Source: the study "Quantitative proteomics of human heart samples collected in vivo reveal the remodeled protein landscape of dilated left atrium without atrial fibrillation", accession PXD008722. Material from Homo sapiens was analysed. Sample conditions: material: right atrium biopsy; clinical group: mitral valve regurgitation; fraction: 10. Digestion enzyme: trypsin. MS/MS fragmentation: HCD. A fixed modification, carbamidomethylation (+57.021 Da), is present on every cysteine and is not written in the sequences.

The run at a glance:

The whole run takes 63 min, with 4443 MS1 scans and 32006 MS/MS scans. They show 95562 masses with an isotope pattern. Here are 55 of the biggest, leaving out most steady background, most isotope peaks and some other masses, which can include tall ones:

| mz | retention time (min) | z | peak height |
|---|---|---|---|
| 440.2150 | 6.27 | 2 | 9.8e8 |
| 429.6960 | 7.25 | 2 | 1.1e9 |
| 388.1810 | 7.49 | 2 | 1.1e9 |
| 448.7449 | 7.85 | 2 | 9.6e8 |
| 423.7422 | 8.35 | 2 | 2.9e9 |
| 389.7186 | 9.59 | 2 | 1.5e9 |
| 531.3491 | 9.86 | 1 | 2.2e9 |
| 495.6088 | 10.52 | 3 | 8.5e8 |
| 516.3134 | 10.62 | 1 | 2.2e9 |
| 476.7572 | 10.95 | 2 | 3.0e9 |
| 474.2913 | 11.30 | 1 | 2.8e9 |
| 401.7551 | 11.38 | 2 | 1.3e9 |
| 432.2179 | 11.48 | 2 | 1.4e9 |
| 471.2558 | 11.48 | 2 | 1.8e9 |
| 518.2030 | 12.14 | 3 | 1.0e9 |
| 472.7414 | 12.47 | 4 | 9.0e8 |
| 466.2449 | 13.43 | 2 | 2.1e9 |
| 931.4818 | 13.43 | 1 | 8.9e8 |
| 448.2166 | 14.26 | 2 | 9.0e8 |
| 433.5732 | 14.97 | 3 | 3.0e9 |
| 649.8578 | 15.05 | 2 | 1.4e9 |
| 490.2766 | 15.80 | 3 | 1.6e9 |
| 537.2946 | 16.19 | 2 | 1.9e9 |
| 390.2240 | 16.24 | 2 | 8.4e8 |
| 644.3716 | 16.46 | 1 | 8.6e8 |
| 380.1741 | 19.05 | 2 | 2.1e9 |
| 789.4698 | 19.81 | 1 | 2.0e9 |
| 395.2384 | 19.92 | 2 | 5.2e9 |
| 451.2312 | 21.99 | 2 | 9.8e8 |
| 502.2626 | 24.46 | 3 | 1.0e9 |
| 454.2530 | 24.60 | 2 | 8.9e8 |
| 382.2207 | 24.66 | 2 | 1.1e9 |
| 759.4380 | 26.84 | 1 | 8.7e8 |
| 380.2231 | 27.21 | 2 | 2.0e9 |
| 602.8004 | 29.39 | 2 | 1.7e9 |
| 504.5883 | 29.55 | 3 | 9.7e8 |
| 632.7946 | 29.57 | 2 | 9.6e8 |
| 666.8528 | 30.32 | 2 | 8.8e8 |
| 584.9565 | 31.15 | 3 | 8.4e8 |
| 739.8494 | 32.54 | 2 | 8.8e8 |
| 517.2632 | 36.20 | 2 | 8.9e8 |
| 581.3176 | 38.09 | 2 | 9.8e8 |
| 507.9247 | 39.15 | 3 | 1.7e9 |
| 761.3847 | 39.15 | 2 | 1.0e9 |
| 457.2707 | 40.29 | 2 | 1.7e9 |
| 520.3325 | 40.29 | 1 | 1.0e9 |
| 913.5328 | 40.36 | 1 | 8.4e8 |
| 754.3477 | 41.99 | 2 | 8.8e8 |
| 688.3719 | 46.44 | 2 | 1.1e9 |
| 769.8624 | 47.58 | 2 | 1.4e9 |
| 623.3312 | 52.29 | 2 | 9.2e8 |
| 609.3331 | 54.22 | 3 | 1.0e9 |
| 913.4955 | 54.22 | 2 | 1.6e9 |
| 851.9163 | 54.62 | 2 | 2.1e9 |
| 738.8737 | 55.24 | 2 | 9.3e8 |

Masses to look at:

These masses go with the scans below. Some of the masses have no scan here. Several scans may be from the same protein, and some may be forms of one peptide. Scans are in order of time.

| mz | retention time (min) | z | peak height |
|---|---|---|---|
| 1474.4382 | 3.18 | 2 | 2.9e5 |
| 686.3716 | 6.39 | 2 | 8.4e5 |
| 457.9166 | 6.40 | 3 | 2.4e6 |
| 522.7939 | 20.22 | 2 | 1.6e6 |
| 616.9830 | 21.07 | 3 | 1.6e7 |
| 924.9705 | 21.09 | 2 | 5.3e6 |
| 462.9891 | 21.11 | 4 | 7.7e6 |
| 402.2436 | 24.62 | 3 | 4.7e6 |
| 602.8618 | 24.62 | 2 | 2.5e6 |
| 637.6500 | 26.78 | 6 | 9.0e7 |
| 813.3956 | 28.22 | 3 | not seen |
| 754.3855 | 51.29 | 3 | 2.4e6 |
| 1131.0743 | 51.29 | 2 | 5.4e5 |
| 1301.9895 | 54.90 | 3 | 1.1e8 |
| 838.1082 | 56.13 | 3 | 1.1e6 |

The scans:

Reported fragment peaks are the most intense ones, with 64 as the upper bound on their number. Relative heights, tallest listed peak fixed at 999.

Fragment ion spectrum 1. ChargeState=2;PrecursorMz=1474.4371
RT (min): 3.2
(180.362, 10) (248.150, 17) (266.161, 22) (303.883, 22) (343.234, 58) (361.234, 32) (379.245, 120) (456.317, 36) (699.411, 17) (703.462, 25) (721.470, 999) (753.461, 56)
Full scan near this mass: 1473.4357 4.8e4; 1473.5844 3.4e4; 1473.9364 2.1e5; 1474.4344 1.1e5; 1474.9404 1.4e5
Putative peptide: no reliable match

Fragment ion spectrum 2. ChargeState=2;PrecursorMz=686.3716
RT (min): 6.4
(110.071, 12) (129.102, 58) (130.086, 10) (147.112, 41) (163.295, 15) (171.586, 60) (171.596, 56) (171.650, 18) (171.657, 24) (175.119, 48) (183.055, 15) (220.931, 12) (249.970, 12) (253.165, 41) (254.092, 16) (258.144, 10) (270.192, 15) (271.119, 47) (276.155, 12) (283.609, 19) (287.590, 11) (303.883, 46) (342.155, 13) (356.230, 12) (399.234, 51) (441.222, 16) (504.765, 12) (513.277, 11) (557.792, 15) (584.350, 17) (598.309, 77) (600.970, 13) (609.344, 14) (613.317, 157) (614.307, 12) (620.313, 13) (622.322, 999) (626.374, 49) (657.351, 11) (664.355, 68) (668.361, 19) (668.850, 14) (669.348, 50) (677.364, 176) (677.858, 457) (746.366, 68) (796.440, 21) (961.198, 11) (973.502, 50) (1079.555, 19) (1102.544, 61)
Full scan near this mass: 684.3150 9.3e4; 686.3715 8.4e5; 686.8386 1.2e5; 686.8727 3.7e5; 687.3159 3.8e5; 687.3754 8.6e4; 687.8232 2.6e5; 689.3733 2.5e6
Putative peptide: LREARPSNTAEK - 0.99
Protein: Rho guanine nucleotide exchange factor 11 (ARHGEF11, O15085)
Peak assignments: y1-H2O (129.102); y1-NH3 (130.086); y1 (147.112); b2-NH3 (253.165); y2-H2O (258.144); b2 (270.192); y2 (276.155); b3 (399.234); b9-NH3++ (504.765); b9++ (513.277); b5-NH3 (609.344); b11++ (613.317); b5 (626.374); prec-H2O++ (677.364); prec-NH3++ (677.858); y7 (746.366); y9 (973.502); b10-NH3 (1079.555); y10 (1102.544)

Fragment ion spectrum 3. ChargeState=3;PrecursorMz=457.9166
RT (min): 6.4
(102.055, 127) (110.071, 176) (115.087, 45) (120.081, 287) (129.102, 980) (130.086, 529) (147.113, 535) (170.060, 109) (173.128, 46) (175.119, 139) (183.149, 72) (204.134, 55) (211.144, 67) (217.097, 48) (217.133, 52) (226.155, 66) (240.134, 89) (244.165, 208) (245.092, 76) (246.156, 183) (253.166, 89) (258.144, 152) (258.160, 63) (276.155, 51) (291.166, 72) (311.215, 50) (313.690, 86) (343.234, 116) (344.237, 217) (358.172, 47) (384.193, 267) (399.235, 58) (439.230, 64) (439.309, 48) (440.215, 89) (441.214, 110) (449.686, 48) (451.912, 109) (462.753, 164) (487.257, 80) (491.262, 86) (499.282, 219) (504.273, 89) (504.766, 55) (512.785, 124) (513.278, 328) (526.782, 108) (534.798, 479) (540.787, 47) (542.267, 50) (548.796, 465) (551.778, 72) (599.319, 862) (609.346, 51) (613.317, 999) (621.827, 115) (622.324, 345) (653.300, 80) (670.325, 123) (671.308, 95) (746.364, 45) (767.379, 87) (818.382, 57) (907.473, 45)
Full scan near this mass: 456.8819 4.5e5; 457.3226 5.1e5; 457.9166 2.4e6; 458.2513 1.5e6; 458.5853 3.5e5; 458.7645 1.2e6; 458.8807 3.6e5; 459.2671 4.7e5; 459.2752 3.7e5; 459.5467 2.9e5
Same neutral mass as scan 2, in a different charge state and at about the same time. Recurring here: that scan's b3, b9++, b11++, y1, y2 and y7.
Putative peptide: LREARPSNTAEK - 0.99
Protein: Rho guanine nucleotide exchange factor 11 (ARHGEF11, O15085)
Peak assignments: immonium E (102.055); y1-H2O (129.102); y1-NH3 (130.086); y1 (147.113); b2-NH3 (253.166); y2-H2O (258.144); y2 (276.155); b5++ (313.690); b3 (399.235); prec-H2O+++ (451.912); b8++ (462.753); y9++ (487.257); b9-H2O++ (504.273); b9-NH3++ (504.766); b9++ (513.278); b10++ (548.796); y10++ (551.778); b5-NH3 (609.346); b11++ (613.317); y7 (746.364); b8-NH3 (907.473)

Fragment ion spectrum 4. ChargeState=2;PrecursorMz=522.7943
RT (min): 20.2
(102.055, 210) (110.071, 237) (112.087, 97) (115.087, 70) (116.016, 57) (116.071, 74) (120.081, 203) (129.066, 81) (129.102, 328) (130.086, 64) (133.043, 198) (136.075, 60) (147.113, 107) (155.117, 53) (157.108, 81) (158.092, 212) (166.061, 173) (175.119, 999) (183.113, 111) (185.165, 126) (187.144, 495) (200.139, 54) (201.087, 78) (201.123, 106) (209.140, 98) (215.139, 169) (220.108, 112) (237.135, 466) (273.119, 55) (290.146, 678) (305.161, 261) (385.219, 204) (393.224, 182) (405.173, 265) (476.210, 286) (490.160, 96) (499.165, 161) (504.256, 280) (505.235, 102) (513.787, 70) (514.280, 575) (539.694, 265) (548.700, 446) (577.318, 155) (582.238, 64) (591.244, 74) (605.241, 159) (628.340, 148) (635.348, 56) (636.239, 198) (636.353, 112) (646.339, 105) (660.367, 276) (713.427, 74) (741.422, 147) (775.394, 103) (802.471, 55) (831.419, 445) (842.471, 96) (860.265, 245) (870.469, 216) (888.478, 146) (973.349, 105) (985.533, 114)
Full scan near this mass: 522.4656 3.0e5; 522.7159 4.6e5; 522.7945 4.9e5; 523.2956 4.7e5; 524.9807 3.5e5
Putative peptide: RLDATALER - 0.99
Protein: Rho guanine nucleotide exchange factor 11 (ARHGEF11, O15085)
Peak assignments: immonium E (102.055); immonium R-NH3 (112.087); y1-H2O (157.108); y1-NH3 (158.092); y1 (175.119); b3 (385.219); prec-H2O++ (513.787); prec-NH3++ (514.280); b6 (628.340); y6 (660.367); a7 (713.427); b7 (741.422); y7 (775.394); a8 (842.471); b8 (870.469); y8 (888.478)

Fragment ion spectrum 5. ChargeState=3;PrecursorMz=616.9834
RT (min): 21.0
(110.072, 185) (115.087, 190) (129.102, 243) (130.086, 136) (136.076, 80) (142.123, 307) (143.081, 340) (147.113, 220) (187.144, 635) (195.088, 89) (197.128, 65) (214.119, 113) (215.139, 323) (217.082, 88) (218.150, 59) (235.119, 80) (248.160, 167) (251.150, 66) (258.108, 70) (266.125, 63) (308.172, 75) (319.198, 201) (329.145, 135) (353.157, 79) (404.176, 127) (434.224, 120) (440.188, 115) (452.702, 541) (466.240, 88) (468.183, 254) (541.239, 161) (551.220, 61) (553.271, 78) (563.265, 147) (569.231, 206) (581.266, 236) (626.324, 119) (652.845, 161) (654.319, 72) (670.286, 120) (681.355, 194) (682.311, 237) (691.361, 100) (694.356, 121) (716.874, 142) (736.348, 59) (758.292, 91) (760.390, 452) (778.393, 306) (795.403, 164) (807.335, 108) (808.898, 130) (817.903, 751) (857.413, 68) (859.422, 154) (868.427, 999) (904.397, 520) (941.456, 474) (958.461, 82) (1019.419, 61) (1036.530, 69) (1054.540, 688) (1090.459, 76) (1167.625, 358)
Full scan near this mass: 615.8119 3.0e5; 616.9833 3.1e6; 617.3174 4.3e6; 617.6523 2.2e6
Putative peptide: ITDSAGHILYSKEDATK - 0.99
Protein: Transmembrane emp24 domain-containing protein 10 (TMED10, P49755)
Peak assignments: immonium H (110.072); y1-H2O (129.102); y1-NH3 (130.086); immonium Y (136.076); y1 (147.113); a2 (187.144); int. GH (195.088); b2-H2O (197.128); b2 (215.139); int. TD (217.082); y2 (248.160); int. HI (251.150); int. AGH (266.125); int. GHI (308.172); y3 (319.198); int. SAGH (353.157); y4 (434.224); y5 (563.265); y11++ (652.845); a7 (654.319); y12++ (681.355); b7 (682.311); y6 (691.361); y13++ (716.874); y14++ (760.390); y7 (778.393); b8 (795.403); y15-H2O++ (808.898); y15++ (817.903); y16-H2O++ (859.422); y16++ (868.427); y8 (941.456); y9-H2O (1036.530); y9 (1054.540); y10 (1167.625)

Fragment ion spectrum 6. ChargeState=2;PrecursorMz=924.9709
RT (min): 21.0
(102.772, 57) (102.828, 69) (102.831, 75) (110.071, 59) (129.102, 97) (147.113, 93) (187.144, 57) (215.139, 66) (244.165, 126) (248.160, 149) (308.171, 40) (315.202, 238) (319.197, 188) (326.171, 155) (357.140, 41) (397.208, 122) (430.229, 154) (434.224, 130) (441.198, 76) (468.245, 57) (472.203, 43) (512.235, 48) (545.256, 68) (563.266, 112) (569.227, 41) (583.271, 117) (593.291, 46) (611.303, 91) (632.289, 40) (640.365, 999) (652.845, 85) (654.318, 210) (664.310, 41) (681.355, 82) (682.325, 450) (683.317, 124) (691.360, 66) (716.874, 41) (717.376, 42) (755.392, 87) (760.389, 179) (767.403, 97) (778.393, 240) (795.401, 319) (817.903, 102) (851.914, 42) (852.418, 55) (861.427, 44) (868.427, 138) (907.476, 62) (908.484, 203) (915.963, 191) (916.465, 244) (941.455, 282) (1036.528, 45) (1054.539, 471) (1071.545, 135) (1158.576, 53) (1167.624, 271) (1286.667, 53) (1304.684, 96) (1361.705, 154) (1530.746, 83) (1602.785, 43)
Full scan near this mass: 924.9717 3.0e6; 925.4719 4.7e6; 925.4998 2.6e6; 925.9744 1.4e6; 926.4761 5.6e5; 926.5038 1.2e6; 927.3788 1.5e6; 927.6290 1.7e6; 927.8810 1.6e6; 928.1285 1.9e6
Same neutral mass as scan 5, in a different charge state and at about the same time. Shared peaks include that scan's y9, y10, y11++, y12++, y13++, y14++, y15++ and y16++.
Putative peptide: ITDSAGHILYSKEDATK - 0.99
Protein: Transmembrane emp24 domain-containing protein 10 (TMED10, P49755)
Peak assignments: immonium H (110.071); y1-H2O (129.102); y1 (147.113); a2 (187.144); b2 (215.139); y2 (248.160); int. GHI (308.171); y3 (319.197); y4 (434.224); b6 (545.256); y5 (563.266); y11++ (652.845); b7-H2O (664.310); y12++ (681.355); y6 (691.360); y13++ (716.874); y13++ M+1 (717.376); y14++ (760.389); a8 (767.403); y7 (778.393); b8 (795.401); y15++ (817.903); b16++ (851.914); b16++ M+1 (852.418); y16++ (868.427); b9 (908.484); prec-H2O++ (915.963); prec-H2O++ M+1 (916.465); y8 (941.455); y9-H2O (1036.528); y9 (1054.539); b10 (1071.545); b11 (1158.576); y10 (1167.624); b12 (1286.667); y11 (1304.684); y12 (1361.705); b14 (1530.746)

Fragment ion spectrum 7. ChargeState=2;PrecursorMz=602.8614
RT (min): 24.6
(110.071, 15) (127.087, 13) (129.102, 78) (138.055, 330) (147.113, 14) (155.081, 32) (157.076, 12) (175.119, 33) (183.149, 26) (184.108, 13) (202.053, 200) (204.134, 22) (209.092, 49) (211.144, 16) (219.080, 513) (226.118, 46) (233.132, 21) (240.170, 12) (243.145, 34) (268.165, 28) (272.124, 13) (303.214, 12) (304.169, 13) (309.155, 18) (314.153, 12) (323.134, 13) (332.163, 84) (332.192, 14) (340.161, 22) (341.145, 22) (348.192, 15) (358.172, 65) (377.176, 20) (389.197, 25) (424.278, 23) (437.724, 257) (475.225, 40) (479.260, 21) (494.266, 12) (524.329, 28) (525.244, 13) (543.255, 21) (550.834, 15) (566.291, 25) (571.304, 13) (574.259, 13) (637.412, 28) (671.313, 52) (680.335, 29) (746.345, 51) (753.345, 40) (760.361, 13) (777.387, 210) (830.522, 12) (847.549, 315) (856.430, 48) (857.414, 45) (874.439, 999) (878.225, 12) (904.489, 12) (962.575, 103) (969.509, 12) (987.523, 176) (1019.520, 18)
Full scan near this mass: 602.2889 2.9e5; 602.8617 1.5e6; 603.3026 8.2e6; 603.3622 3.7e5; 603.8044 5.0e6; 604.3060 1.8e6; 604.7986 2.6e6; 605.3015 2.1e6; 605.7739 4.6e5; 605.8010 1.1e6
Putative peptide: NKDPILHVLR - 0.99
Protein: Methyltransferase-like 26 (METTL26, Q96S19)
Peak assignments: immonium H (110.071); y1 (175.119); b2-NH3 (226.118); b2 (243.145); b6-H2O++ (332.192); b3-H2O (340.161); b3-NH3 (341.145); b3 (358.172); y7++ (424.278); y4 (524.329); y5 (637.412); y7-NH3 (830.522); y7 (847.549); y8 (962.575)
Probable second peptide in the scan: AM(+15.99)LPPNSFQGK, 2+, precursor 603.30. Ions: y1 (147.113); y2 (204.134); b2 (219.080); b3 (332.163); y4 (479.260); y5 (566.291); y6 (680.335); y7 (777.387); y8 (874.439); y9 (987.523)

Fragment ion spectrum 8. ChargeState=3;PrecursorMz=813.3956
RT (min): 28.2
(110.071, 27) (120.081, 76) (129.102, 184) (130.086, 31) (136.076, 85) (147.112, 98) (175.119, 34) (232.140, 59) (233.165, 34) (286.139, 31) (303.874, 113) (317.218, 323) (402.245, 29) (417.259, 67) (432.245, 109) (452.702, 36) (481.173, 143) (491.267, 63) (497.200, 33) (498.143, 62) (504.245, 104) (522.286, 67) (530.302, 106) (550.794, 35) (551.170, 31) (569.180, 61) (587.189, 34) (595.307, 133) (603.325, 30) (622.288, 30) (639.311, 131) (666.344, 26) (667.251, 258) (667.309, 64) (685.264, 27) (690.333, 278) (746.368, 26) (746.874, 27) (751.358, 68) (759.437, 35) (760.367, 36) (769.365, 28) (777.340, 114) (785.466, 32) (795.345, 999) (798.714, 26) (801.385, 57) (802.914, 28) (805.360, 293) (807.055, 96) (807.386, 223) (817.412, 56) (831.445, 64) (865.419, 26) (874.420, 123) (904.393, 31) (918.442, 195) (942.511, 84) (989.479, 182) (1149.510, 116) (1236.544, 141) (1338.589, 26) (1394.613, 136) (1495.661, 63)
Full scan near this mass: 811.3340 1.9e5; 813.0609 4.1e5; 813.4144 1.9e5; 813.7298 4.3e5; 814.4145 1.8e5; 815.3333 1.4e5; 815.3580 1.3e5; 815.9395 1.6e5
Putative peptide: FLREGPNKTGTSCALDCGAGIGR at M+1 - 0.99
Protein: N-terminal Xaa-Pro-Lys N-methyltransferase 1 (NTMT1, Q9BV86)
Peak assignments: immonium F (120.081); y1 (175.119); y2 (232.140); a2 (233.165); y4 (402.245); b3 (417.259); b9++ (522.286); y6 (530.302); b10++ (550.794); b5 (603.325); y7 (690.333); b14-H2O++ (751.358); b14++ (760.367); y8 (805.360); prec-H2O+++ (807.055); prec-NH3+++ (807.386); b16-H2O++ (865.419); b16++ (874.420); y9 (918.442); b8 (942.511); y10 (989.479); y11 (1149.510); y12 (1236.544); y14 (1394.613); y15 (1495.661)

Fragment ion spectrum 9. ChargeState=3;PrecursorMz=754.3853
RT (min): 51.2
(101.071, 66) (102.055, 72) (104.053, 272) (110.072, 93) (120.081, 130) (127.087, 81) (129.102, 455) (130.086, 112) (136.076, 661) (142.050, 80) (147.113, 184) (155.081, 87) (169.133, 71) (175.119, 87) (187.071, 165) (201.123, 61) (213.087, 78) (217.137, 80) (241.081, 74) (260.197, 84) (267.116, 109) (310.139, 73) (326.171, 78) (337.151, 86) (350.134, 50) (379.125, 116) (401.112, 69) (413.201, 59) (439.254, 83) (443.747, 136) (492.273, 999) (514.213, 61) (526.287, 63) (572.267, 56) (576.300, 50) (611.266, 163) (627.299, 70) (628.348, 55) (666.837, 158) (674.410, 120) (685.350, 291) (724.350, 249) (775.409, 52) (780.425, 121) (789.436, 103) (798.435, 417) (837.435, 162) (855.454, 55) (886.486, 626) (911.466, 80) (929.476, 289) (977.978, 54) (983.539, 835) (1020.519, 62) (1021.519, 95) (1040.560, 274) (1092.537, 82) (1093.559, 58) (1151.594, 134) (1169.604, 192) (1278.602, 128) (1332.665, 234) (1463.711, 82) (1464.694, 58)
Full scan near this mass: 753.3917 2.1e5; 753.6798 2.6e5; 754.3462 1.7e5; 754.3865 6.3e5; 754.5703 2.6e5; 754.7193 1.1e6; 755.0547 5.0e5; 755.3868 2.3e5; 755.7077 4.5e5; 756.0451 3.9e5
Putative peptide: GSKSPDLLMYQ(+0.98)GPPDTAEIIK - 0.99
Protein: Alpha-ketoglutarate dehydrogenase component 4 (KGD4, P82909)
Peak assignments: immonium E (102.055); immonium M (104.053); int. GP-CO (127.087); y1-H2O (129.102); y1-NH3 (130.086); immonium Y (136.076); y1 (147.113); int. GP (155.081); int. Q(+0.98)G (187.071); int. PD (213.087); y2 (260.197); int. PPD (310.139); int. PDL (326.171); int. YQ(+0.98)G (350.134); int. SPDL (413.201); int. PDLL (439.254); y8++ (443.747); y9++ (492.273); int. PDTAE (514.213); b6 (572.267); y11-H2O++ (576.300); int. PPDTAE (611.266); int. PDTAEI (627.299); y12++ (666.837); y6 (674.410); b7 (685.350); b8-H2O (780.425); y7 (789.436); b8 (798.435); y8 (886.486); b9-H2O (911.466); b9 (929.476); y9 (983.539); y10 (1040.560); b10 (1092.537); y20-H2O++ (1093.559); y11-H2O (1151.594); y11 (1169.604); b12 (1278.602); y12 (1332.665); y13 (1463.711)

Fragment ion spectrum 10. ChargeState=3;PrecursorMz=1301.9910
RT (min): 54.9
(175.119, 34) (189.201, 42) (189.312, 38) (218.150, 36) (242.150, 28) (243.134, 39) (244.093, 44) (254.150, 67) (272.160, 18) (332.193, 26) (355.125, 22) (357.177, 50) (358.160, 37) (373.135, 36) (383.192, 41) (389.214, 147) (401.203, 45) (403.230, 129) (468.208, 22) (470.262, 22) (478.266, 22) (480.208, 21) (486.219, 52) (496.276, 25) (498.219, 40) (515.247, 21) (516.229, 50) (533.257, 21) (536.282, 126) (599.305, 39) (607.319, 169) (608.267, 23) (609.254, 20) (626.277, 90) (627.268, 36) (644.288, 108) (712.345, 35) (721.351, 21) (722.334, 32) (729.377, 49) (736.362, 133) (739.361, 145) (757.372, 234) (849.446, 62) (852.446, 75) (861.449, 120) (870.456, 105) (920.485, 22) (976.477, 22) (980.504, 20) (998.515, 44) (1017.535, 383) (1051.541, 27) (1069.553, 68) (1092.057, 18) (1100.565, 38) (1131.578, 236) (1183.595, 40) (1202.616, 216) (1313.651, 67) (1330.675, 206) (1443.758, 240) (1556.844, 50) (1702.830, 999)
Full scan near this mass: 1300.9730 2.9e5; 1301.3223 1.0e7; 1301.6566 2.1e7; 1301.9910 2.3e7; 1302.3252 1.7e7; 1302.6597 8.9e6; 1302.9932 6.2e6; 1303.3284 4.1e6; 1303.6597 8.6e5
Putative peptide: no reliable match

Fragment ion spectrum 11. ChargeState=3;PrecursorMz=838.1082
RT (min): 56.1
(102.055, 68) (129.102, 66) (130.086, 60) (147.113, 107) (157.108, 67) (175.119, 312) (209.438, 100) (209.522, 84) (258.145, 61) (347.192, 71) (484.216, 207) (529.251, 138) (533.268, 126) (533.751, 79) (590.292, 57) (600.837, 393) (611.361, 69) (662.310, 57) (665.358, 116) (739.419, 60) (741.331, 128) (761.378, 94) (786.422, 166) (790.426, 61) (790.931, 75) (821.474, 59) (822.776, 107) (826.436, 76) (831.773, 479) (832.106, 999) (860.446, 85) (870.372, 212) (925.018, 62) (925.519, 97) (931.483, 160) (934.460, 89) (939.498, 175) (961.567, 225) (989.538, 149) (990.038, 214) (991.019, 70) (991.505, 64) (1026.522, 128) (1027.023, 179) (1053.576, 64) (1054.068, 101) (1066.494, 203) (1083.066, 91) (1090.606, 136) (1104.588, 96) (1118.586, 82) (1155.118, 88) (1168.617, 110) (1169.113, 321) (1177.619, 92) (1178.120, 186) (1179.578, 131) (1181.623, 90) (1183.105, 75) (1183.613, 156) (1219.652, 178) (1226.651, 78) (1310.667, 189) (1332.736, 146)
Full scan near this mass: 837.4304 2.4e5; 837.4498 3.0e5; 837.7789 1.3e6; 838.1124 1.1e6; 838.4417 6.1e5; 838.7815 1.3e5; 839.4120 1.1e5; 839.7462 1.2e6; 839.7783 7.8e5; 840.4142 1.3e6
Putative peptide: unassigned

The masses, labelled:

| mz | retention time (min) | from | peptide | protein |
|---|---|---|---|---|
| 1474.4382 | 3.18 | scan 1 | unknown | - |
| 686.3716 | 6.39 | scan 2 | LREARPSNTAEK | ARHGEF11 |
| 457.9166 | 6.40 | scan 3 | LREARPSNTAEK | ARHGEF11 |
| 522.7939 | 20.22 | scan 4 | RLDATALER | ARHGEF11 |
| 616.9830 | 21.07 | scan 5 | ITDSAGHILYSKEDATK | TMED10 |
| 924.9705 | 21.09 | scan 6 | ITDSAGHILYSKEDATK | TMED10 |
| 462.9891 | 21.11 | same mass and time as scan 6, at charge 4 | ITDSAGHILYSKEDATK | TMED10 |
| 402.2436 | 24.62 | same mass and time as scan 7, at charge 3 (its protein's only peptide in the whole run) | NKDPILHVLR | METTL26 (rests on one peptide) |
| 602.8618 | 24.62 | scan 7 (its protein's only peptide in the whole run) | NKDPILHVLR | METTL26 (rests on one peptide) |
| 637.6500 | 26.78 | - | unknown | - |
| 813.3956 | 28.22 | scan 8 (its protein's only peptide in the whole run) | FLREGPNKTGTSCALDCGAGIGR at M+1 | NTMT1 (rests on one peptide) |
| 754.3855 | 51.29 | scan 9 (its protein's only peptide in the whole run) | GSKSPDLLMYQ(+0.98)GPPDTAEIIK | KGD4 (rests on one peptide) |
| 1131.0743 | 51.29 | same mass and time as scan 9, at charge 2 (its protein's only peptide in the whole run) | GSKSPDLLMYQ(+0.98)GPPDTAEIIK | KGD4 (rests on one peptide) |
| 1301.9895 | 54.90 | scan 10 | unknown | - |
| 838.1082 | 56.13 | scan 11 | unknown | - |

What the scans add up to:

- Scans 2, 3 and 4: 2 peptides of Rho guanine nucleotide exchange factor 11 (ARHGEF11, O15085). These scans cover residues 487-498 and 939-947 of its 1522 residues.